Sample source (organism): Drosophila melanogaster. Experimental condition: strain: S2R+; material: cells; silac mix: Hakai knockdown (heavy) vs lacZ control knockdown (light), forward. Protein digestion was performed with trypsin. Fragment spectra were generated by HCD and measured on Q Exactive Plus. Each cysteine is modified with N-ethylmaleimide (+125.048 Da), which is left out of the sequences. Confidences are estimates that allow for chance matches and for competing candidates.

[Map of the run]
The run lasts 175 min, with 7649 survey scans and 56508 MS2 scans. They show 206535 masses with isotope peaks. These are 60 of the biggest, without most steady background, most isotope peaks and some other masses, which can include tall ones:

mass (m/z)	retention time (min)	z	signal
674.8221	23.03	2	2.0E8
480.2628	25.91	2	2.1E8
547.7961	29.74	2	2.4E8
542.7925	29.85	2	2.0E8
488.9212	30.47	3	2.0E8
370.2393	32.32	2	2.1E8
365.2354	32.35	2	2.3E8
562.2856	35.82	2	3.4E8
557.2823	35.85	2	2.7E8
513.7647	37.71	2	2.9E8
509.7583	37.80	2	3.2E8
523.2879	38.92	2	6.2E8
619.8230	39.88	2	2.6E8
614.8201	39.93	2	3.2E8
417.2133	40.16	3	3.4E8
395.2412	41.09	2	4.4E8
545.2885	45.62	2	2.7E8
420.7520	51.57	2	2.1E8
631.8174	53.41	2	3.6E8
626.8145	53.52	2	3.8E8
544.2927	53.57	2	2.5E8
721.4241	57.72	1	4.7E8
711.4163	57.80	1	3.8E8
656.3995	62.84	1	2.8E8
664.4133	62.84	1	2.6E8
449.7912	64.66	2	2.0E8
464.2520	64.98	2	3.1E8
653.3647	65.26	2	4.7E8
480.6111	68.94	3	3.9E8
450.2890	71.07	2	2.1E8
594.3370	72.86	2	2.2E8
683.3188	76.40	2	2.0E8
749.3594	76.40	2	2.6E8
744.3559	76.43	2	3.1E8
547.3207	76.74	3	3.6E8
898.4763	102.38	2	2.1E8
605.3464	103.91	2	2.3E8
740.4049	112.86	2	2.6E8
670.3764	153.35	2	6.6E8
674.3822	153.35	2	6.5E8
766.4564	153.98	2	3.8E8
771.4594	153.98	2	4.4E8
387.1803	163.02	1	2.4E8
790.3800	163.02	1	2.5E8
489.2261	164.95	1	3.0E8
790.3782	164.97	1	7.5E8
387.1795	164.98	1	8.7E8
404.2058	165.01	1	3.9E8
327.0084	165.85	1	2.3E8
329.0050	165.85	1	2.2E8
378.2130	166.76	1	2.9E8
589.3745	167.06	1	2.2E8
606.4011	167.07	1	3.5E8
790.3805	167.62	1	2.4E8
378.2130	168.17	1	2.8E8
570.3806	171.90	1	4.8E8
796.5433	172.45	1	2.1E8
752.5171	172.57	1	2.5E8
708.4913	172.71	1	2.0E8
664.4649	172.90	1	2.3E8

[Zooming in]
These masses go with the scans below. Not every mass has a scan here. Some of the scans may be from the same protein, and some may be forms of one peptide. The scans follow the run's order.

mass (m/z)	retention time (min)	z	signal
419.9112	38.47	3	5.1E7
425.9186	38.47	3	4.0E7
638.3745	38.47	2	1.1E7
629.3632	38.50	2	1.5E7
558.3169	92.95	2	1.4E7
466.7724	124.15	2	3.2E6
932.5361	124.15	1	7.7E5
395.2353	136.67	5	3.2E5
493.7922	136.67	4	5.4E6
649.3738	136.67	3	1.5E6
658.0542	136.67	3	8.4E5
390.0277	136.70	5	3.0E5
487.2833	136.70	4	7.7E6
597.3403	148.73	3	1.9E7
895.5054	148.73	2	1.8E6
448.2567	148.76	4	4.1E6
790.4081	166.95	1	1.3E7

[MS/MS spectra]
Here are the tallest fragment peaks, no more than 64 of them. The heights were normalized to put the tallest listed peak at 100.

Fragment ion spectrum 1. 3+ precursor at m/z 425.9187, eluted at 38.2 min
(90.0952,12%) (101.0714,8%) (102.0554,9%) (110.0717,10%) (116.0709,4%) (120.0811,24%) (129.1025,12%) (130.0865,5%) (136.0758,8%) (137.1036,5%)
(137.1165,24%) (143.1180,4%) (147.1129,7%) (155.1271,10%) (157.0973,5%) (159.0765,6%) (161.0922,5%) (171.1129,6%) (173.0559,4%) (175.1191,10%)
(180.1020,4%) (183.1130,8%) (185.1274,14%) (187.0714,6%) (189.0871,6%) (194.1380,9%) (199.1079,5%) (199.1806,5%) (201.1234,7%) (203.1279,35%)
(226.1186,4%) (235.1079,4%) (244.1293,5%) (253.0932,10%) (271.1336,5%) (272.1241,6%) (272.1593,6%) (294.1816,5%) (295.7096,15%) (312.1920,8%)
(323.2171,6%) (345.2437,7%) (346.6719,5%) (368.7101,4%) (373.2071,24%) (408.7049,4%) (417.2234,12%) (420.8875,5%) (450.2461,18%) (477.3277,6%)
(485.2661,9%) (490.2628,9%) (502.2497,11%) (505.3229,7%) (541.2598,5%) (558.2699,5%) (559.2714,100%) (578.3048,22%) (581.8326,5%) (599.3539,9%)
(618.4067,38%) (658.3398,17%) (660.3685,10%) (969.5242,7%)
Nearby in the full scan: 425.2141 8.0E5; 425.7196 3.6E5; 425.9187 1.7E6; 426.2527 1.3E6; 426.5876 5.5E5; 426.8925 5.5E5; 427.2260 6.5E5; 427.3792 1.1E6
First choice: IGK(+8.01)PTLVGETSR(+10.01)
Conf.: almost certain
Protein: ATPase family AAA domain-containing protein 3A homolog (bor, Q9VEX6)
Ions assigned: 185.13: y1; 272.16: y2; 373.21: y3; 502.25: y4; 559.27: y5; 658.34: y6; 969.52: y9; 485.27: y9^2; 581.83: y11^2; 171.11: b2; 505.32: b5; 618.41: b6; 541.26: y5-18; 271.13: y5-18^2; 143.12: a2; 477.33: a5; 294.18: internal-PTL-18; 312.19: internal-PTL; 102.06: imm E

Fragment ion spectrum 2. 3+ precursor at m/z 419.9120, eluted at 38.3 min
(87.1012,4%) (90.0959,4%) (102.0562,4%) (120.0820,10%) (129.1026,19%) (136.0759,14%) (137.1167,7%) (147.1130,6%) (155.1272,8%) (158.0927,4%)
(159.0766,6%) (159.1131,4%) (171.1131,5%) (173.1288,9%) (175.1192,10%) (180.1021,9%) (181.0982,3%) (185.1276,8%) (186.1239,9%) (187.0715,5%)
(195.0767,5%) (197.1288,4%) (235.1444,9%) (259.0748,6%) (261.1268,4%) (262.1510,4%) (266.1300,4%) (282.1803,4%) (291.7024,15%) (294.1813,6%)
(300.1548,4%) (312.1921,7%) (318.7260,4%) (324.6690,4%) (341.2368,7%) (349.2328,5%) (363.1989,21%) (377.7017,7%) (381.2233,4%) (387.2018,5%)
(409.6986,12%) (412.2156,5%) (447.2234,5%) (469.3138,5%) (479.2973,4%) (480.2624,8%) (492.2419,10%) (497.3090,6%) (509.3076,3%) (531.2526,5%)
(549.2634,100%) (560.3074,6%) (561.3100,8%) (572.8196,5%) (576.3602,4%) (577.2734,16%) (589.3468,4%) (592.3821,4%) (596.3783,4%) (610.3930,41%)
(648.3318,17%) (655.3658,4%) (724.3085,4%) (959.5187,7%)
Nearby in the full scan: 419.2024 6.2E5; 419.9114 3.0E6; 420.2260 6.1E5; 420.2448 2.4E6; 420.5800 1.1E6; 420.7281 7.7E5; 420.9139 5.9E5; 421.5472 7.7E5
First choice: IGKPTLVGETSR
Conf.: almost certain
Protein: ATPase family AAA domain-containing protein 3A homolog (bor, Q9VEX6)
Ions assigned: 175.12: y1; 262.15: y2; 363.20: y3; 492.24: y4; 549.26: y5; 648.33: y6; 324.67: y6^2; 959.52: y9; 480.26: y9^2; 572.82: y11^2; 171.11: b2; 497.31: b5; 610.39: b6; 158.09: y1-17; 531.25: y5-18; 266.13: y5-18^2; 282.18: b3-17; 479.30: b5-18; 592.38: b6-18; 469.31: a5; 159.08: internal-GE-28; 186.12: internal-GK; 187.07: internal-GE; 294.18: internal-PTL-18; 312.19: internal-PTL; 102.06: imm E

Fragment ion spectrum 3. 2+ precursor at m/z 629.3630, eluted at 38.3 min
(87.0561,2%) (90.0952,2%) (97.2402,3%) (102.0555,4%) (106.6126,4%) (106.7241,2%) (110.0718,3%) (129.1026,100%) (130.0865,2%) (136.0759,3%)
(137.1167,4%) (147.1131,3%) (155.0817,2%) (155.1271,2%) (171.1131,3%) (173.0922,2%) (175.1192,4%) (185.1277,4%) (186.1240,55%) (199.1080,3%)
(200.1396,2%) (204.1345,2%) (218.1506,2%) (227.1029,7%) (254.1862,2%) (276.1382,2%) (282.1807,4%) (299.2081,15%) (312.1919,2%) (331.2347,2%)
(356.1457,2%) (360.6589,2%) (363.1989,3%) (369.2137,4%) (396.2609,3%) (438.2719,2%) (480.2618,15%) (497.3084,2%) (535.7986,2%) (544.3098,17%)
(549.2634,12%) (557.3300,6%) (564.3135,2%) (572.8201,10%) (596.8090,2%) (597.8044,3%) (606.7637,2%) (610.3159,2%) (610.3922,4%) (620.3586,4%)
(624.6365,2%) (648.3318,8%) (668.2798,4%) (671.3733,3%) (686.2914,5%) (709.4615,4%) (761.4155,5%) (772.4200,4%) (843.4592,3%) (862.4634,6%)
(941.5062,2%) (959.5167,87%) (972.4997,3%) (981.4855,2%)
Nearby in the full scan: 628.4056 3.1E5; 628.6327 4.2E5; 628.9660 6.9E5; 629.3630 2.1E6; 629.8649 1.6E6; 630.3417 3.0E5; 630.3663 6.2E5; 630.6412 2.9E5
Same neutral mass as scan 2, at another charge and at about the same time. The peaks in common include scan 2's b6, y1, y3, y5, y6, y9, y9^2 and y11^2.
First choice: IGKPTLVGETSR
Conf.: almost certain
Protein: ATPase family AAA domain-containing protein 3A homolog (bor, Q9VEX6)
Ions assigned: 175.12: y1; 363.20: y3; 549.26: y5; 648.33: y6; 761.42: y7; 862.46: y8; 959.52: y9; 480.26: y9^2; 544.31: y10^2; 572.82: y11^2; 171.11: b2; 299.21: b3; 396.26: b4; 497.31: b5; 610.39: b6; 709.46: b7; 941.51: y9-18; 535.80: y10-17^2; 282.18: b3-17; 620.36: parent-18^2; 186.12: internal-GK; 199.11: internal-PT; 312.19: internal-PTL; 102.06: imm E

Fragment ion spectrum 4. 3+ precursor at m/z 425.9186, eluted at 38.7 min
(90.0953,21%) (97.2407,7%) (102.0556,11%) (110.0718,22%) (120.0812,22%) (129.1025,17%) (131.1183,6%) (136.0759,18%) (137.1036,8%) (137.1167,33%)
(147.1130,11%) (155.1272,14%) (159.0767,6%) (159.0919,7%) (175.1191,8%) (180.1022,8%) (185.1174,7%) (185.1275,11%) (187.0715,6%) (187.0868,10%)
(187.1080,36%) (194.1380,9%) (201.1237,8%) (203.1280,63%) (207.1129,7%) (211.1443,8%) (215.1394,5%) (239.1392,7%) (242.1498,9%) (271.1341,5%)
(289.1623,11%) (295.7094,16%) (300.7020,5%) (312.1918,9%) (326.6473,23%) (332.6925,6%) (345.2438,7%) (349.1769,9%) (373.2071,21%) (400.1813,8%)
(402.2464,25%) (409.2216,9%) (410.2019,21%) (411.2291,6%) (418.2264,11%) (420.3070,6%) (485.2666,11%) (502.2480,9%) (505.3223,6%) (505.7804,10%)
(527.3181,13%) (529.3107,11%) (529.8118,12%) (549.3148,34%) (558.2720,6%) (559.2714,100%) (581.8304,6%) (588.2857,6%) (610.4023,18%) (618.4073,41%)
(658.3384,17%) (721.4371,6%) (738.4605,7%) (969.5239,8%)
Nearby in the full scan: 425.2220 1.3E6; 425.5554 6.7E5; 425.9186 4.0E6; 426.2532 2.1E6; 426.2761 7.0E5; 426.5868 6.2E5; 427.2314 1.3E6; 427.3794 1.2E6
Same precursor as scan 1 and at about the same time. The peaks in common include scan 1's y1, y3, y4, y5, y6, y9, y9^2 and y11^2.
First choice: IGK(+8.01)PTLVGETSR(+10.01)
Conf.: almost certain
Protein: ATPase family AAA domain-containing protein 3A homolog (bor, Q9VEX6)
Ions assigned: 185.13: y1; 373.21: y3; 187.11: y3^2; 502.25: y4; 559.27: y5; 658.34: y6; 969.52: y9; 485.27: y9^2; 581.83: y11^2; 505.32: b5; 618.41: b6; 271.13: y5-18^2; 300.70: b6-18^2; 312.19: internal-PTL; 102.06: imm E

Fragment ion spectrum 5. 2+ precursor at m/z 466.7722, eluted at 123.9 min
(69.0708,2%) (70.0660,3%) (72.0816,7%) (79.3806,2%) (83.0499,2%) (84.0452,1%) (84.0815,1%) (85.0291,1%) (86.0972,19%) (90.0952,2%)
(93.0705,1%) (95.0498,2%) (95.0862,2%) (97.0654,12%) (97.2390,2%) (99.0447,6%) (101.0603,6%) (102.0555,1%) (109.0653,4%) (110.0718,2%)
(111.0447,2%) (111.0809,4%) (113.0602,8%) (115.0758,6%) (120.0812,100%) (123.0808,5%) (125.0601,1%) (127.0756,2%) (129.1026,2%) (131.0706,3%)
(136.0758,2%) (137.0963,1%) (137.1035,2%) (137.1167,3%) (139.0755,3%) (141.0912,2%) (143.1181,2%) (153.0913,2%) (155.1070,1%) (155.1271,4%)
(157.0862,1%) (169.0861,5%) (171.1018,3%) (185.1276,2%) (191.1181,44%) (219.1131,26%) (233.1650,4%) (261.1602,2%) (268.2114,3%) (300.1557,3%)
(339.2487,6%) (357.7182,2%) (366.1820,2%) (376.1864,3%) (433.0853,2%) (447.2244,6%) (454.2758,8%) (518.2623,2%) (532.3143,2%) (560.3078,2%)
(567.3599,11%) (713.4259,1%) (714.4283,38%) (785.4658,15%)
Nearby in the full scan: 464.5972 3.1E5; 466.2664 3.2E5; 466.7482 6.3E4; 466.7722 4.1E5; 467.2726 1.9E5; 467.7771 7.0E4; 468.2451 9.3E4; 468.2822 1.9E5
First choice: FAFLDALK(+8.01)
Conf.: almost certain
Protein: ATPase family AAA domain-containing protein 3A homolog (bor, Q9VEX6)
Ions assigned: 155.13: y1; 268.21: y2; 339.25: y3; 454.28: y4; 567.36: y5; 714.43: y6; 357.72: y6^2; 785.47: y7; 219.11: b2; 366.18: b3; 137.12: y1-18; 191.12: a2; 185.13: internal-AL; 233.17: internal-FL-28; 261.16: internal-FL; 300.16: internal-LDA; 376.19: internal-FLD; 447.22: internal-AFLD; 86.10: imm L/I; 120.08: imm F

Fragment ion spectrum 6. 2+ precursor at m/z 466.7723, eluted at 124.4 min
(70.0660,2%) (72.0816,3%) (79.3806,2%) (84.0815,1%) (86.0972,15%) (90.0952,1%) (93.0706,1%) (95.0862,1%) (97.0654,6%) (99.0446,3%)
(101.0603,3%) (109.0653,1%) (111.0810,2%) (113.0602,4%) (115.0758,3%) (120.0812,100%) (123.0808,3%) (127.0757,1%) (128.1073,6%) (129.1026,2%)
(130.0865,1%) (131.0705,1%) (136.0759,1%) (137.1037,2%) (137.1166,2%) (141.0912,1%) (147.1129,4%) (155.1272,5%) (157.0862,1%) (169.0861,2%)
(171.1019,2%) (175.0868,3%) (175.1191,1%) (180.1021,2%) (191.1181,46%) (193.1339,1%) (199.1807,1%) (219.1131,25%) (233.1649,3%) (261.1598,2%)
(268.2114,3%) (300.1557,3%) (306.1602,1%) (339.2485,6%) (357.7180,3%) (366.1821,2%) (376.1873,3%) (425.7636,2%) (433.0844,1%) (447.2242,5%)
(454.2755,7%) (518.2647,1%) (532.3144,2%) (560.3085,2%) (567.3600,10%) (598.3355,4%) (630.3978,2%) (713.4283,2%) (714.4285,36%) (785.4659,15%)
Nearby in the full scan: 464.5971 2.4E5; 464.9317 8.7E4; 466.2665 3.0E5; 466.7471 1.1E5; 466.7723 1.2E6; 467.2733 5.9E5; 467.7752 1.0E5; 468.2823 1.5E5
The same precursor as scan 5 and at about the same time. The peaks in common include that scan's y1, y2, y3, y4, y5, y6, y6^2 and y7.
First choice: FAFLDALK(+8.01)
Conf.: almost certain
Protein: ATPase family AAA domain-containing protein 3A homolog (bor, Q9VEX6)
Ions assigned: 155.13: y1; 268.21: y2; 339.25: y3; 454.28: y4; 567.36: y5; 714.43: y6; 357.72: y6^2; 785.47: y7; 219.11: b2; 366.18: b3; 137.12: y1-18; 191.12: a2; 233.16: internal-FL-28; 261.16: internal-FL; 300.16: internal-LDA; 376.19: internal-FLD; 447.22: internal-AFLD; 86.10: imm L/I; 120.08: imm F

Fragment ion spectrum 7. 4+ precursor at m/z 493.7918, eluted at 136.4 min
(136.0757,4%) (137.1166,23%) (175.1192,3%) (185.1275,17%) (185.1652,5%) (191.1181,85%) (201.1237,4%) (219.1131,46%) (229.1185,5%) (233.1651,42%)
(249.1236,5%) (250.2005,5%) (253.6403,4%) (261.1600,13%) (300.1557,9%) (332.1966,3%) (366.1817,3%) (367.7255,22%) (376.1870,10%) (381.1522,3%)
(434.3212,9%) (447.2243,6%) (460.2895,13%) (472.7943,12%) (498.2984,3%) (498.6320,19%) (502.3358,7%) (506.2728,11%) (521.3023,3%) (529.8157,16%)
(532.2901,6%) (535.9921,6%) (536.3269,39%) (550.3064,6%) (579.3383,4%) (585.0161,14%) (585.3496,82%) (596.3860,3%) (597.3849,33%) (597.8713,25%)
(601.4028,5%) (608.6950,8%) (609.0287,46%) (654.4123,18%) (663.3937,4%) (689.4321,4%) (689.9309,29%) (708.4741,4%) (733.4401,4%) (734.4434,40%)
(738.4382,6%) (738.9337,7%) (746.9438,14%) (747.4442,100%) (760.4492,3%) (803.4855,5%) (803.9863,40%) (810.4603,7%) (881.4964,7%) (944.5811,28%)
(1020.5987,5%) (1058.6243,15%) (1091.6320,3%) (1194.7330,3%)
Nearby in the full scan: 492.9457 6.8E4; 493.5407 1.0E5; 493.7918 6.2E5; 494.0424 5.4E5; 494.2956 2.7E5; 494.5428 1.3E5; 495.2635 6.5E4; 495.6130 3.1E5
Relative to scan 6, the neutral mass is about 1039.61 Da heavier. Recurring here: that scan's b2 and b3. Shifted by that mass: that scan's y1 to 1194.73 (y9 here).
First choice: FAFLDALK(+8.01)NPLHYLK(+8.01)R(+10.01)
Conf.: almost certain
Protein: ATPase family AAA domain-containing protein 3A homolog (bor, Q9VEX6)
Ions assigned: 185.13: y1; 434.32: y3; 597.38: y4; 734.44: y5; 367.73: y5^2; 944.58: y7; 472.79: y7^2; 1058.62: y8; 529.82: y8^2; 1194.73: y9; 597.87: y9^2; 654.41: y10^2; 689.93: y11^2; 460.29: y11^3; 747.44: y12^2; 498.63: y12^3; 803.99: y13^2; 536.33: y13^3; 585.35: y14^3; 609.03: y15^3; 219.11: b2; 366.18: b3; 521.30: y8-17^2; 738.44: y12-18^2; 738.93: y12-17^2; 506.27: b9-17^2; 191.12: a2; 201.12: internal-LD-28; 229.12: internal-LD; 233.17: internal-FL-28; 250.20: internal-LK(+8.01); 261.16: internal-FL; 300.16: internal-LDA; 332.20: internal-AFL; 376.19: internal-FLD; 447.22: internal-AFLD; 136.08: imm Y

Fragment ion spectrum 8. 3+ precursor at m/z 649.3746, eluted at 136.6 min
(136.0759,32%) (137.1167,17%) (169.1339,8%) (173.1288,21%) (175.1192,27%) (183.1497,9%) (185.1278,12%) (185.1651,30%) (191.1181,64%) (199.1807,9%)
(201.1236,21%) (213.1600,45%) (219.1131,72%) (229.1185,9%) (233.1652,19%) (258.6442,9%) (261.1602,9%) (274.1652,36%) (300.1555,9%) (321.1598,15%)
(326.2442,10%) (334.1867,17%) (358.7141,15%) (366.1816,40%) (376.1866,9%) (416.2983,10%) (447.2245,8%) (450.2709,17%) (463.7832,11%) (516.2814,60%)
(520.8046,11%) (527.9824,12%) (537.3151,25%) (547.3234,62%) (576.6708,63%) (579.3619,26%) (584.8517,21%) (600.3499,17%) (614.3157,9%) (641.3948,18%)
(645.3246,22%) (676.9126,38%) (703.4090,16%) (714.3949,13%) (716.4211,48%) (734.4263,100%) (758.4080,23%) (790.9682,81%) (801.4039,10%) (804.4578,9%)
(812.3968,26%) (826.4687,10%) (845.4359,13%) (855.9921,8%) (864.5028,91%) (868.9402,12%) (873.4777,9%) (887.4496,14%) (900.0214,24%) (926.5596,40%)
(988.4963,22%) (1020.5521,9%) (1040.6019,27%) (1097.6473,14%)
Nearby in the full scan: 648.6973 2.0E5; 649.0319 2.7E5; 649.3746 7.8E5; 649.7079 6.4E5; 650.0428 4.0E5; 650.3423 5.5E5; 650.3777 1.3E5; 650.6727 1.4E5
Relative to scan 7, this peptide measures about 26.04 Da lighter. The peaks in common include that scan's b2 and b3. Moved by the same mass, divided by the ion's charge: that scan's y9^2 to 584.85, y10^2 to 641.39, y11^2 to 676.91, y12^2 to 734.43, y13^2 to 790.97.
First choice: FAFLDALKNPLHYLKR
Conf.: almost certain
Protein: ATPase family AAA domain-containing protein 3A homolog (bor, Q9VEX6)
Ions assigned: 175.12: y1; 416.30: y3; 579.36: y4; 716.42: y5; 358.71: y5^2; 926.56: y7; 463.78: y7^2; 1040.60: y8; 520.80: y8^2; 584.85: y9^2; 641.39: y10^2; 676.91: y11^2; 734.43: y12^2; 790.97: y13^2; 864.50: y14^2; 576.67: y14^3; 900.02: y15^2; 600.35: y15^3; 219.11: b2; 366.18: b3; 1020.55: b9; 855.99: y14-17^2; 191.12: a2; 185.13: internal-AL; 201.12: internal-LD-28; 229.12: internal-LD; 233.17: internal-FL-28; 261.16: internal-FL; 300.16: internal-LDA; 376.19: internal-FLD; 447.22: internal-AFLD; 136.08: imm Y

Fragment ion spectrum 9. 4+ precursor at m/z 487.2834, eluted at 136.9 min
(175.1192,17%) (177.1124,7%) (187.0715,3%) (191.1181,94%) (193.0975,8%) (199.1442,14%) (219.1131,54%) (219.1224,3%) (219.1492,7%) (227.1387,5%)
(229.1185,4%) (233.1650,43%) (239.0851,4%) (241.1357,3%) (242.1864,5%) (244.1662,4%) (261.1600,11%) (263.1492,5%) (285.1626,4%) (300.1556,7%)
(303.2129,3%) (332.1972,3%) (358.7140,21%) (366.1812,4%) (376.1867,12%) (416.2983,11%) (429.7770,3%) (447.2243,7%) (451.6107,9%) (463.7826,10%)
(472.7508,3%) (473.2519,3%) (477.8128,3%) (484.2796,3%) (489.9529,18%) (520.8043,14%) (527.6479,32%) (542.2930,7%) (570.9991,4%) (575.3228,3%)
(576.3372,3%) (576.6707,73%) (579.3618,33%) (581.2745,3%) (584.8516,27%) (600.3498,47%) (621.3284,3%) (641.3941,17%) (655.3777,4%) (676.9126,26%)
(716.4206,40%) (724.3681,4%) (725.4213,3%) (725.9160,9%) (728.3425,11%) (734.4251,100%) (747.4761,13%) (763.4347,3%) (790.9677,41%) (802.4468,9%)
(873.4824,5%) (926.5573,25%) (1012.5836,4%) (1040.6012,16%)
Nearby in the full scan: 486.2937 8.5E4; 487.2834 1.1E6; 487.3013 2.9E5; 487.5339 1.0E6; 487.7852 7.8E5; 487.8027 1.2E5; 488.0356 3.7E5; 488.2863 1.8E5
The same neutral mass as scan 8, in a different charge state and at about the same time. Recurring here: that scan's y8^2, y9^2, y10^2, y11^2, y12^2, y13^2, y14^3 and y15^3.
First choice: FAFLDALKNPLHYLKR
Conf.: almost certain
Protein: ATPase family AAA domain-containing protein 3A homolog (bor, Q9VEX6)
Ions assigned: 175.12: y1; 303.21: y2; 416.30: y3; 579.36: y4; 716.42: y5; 358.71: y5^2; 926.56: y7; 463.78: y7^2; 1040.60: y8; 520.80: y8^2; 584.85: y9^2; 641.39: y10^2; 676.91: y11^2; 451.61: y11^3; 734.43: y12^2; 489.95: y12^3; 790.97: y13^2; 527.65: y13^3; 576.67: y14^3; 600.35: y15^3; 219.11: b2; 366.18: b3; 576.34: y9-17^2; 725.42: y12-18^2; 725.92: y12-17^2; 191.12: a2; 187.07: internal-DA; 229.12: internal-LD; 233.17: internal-FL-28; 242.19: internal-LK; 261.16: internal-FL; 300.16: internal-LDA; 332.20: internal-AFL; 376.19: internal-FLD; 447.22: internal-AFLD

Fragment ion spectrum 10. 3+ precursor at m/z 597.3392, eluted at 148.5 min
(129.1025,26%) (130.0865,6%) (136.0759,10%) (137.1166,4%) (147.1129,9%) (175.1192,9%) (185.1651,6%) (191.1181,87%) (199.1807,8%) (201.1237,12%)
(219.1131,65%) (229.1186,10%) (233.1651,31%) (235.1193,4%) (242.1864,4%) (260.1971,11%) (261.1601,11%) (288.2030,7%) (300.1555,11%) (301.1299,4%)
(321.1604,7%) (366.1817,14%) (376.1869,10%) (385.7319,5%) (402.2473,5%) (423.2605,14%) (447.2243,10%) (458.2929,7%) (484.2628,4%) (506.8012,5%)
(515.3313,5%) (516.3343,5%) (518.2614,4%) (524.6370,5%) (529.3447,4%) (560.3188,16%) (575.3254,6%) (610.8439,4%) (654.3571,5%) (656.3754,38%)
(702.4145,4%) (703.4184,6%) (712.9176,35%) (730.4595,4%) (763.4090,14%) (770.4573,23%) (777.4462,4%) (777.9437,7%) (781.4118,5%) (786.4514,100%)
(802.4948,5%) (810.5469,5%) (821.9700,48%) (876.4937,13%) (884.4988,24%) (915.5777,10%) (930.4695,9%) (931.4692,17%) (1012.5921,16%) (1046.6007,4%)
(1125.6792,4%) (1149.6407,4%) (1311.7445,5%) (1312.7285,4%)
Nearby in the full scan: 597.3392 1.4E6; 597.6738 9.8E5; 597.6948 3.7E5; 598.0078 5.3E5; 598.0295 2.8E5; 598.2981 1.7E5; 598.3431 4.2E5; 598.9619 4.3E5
Relative to scan 8, the neutral mass is about 156.11 Da lighter. Recurring here: that scan's b2 and b3. Moved by the same mass, divided by the ion's charge: that scan's y3 to 260.20 (y2 here), y4 to 423.26 (y3 here), y5 to 560.32 (y4 here), y7 to 770.46 (y6 here), y7^2 to 385.73 (y6^2 here).
First choice: FAFLDALKNPLHYLK
Conf.: almost certain
Protein: ATPase family AAA domain-containing protein 3A homolog (bor, Q9VEX6)
Ions assigned: 147.11: y1; 260.20: y2; 423.26: y3; 560.32: y4; 770.46: y6; 385.73: y6^2; 884.50: y7; 1012.59: y8; 506.80: y8^2; 1125.68: y9; 1311.74: y11; 656.38: y11^2; 712.92: y12^2; 786.45: y13^2; 524.64: y13^3; 821.97: y14^2; 219.11: b2; 366.18: b3; 129.10: y1-18; 130.09: y1-17; 242.19: y2-18; 777.45: y13-18^2; 777.94: y13-17^2; 191.12: a2; 201.12: internal-LD-28; 229.12: internal-LD; 233.17: internal-FL-28; 261.16: internal-FL; 300.16: internal-LDA; 301.13: internal-HY; 376.19: internal-FLD; 447.22: internal-AFLD; 136.08: imm Y

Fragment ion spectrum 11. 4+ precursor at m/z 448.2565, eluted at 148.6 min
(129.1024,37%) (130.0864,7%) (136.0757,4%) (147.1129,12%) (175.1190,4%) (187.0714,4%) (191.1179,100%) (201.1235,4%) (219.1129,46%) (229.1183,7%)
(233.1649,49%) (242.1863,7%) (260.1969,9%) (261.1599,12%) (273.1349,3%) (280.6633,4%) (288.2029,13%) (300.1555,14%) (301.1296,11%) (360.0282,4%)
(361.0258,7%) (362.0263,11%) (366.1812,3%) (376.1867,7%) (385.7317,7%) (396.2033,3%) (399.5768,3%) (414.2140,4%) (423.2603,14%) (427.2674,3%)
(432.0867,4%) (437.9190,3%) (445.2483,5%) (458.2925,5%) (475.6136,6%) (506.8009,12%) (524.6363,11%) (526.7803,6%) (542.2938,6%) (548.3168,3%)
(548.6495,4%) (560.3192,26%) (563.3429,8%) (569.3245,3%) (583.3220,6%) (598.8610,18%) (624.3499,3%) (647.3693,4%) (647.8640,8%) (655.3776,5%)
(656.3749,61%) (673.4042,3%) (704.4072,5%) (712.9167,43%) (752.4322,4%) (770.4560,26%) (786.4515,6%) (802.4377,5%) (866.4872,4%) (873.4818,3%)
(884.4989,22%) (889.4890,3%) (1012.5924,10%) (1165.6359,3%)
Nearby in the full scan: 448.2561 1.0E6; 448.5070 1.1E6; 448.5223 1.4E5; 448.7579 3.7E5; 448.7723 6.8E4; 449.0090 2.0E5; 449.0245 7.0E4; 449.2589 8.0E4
Same neutral mass as scan 10, in a different charge state and at about the same time. Recurring here: that scan's y6^2, y7, y8, y8^2, y11^2, y12^2, y13^2 and y13^3.
First choice: FAFLDALKNPLHYLK
Conf.: almost certain
Protein: ATPase family AAA domain-containing protein 3A homolog (bor, Q9VEX6)
Ions assigned: 147.11: y1; 260.20: y2; 423.26: y3; 560.32: y4; 280.66: y4^2; 673.40: y5; 770.46: y6; 385.73: y6^2; 884.50: y7; 1012.59: y8; 506.80: y8^2; 563.34: y9^2; 598.86: y10^2; 399.58: y10^3; 656.37: y11^2; 437.92: y11^3; 712.92: y12^2; 475.61: y12^3; 786.45: y13^2; 524.64: y13^3; 548.32: y14^3; 219.11: b2; 366.18: b3; 129.10: y1-18; 130.09: y1-17; 242.19: y2-18; 647.37: y11-18^2; 647.86: y11-17^2; 704.41: y12-17^2; 889.49: b8-17; 445.25: b8-17^2; 191.12: a2; 187.07: internal-DA; 201.12: internal-LD-28; 229.12: internal-LD; 233.16: internal-FL-28; 261.16: internal-FL; 273.13: internal-HY-28; 300.16: internal-LDA; 301.13: internal-HY; 376.19: internal-FLD; 414.21: internal-LHY; 427.27: internal-ALKN; 624.35: internal-PLHYL; 136.08: imm Y; 548.65: y14^3+i

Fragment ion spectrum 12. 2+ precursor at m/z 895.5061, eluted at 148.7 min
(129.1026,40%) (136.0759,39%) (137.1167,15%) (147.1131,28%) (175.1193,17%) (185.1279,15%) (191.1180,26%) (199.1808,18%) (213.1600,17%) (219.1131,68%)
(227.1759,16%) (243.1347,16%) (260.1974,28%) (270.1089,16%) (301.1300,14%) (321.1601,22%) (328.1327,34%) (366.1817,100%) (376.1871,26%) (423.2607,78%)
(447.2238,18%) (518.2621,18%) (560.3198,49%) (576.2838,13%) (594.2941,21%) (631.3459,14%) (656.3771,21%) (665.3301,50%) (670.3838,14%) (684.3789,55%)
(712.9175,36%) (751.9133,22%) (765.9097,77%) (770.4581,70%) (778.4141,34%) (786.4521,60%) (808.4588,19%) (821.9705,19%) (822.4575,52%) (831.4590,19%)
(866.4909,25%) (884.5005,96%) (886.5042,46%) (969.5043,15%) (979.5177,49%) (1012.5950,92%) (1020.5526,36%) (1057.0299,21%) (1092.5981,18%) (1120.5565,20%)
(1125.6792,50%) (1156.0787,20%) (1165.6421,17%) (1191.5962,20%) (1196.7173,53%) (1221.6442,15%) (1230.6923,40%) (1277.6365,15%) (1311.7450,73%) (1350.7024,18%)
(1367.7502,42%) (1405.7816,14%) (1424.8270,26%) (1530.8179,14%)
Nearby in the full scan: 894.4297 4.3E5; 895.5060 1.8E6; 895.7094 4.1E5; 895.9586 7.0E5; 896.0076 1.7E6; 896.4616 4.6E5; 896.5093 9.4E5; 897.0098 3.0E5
Same neutral mass as scan 11, in a different charge state and at about the same time. Recurring here: that scan's y3, y4, y6, y7, y8, y11^2, y12^2 and y13^2.
First choice: FAFLDALKNPLHYLK
Conf.: almost certain
Protein: ATPase family AAA domain-containing protein 3A homolog (bor, Q9VEX6)
Ions assigned: 147.11: y1; 260.20: y2; 423.26: y3; 560.32: y4; 770.46: y6; 884.50: y7; 1012.60: y8; 1125.68: y9; 1196.72: y10; 1311.75: y11; 656.38: y11^2; 1424.83: y12; 712.92: y12^2; 786.45: y13^2; 821.97: y14^2; 219.11: b2; 366.18: b3; 594.29: b5; 665.33: b6; 778.41: b7; 1020.55: b9; 1230.69: b11; 1367.75: b12; 684.38: b12^2; 1530.82: b13; 765.91: b13^2; 822.46: b14^2; 129.10: y1-18; 576.28: b5-18; 191.12: a2; 886.50: parent-18^2; 185.13: internal-AL; 301.13: internal-HY; 376.19: internal-FLD; 447.22: internal-AFLD; 136.08: imm Y

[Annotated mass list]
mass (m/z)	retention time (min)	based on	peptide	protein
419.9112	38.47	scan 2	IGKPTLVGETSR	bor
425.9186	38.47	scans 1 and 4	IGK(+8.01)PTLVGETSR(+10.01)	bor
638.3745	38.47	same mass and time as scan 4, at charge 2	IGK(+8.01)PTLVGETSR(+10.01)	bor
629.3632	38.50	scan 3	IGKPTLVGETSR	bor
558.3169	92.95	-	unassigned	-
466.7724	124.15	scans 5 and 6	FAFLDALK(+8.01)	bor
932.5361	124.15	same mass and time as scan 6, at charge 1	FAFLDALK(+8.01)	bor
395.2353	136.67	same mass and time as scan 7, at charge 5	FAFLDALK(+8.01)NPLHYLK(+8.01)R(+10.01)	bor
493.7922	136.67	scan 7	FAFLDALK(+8.01)NPLHYLK(+8.01)R(+10.01)	bor
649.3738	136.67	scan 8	FAFLDALKNPLHYLKR	bor
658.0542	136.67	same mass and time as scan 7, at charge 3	FAFLDALK(+8.01)NPLHYLK(+8.01)R(+10.01)	bor
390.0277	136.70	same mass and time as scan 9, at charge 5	FAFLDALKNPLHYLKR	bor
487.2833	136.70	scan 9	FAFLDALKNPLHYLKR	bor
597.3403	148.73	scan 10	FAFLDALKNPLHYLK	bor
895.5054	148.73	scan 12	FAFLDALKNPLHYLK	bor
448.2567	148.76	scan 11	FAFLDALKNPLHYLK	bor
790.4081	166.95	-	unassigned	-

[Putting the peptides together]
- Scans 1, 2, 3, 4, 5, 6, 7, 8, 9, 10, 11 and 12: 4 peptides of ATPase family AAA domain-containing protein 3A homolog (bor, Q9VEX6). These scans cover residues 285-312 of its 604 residues.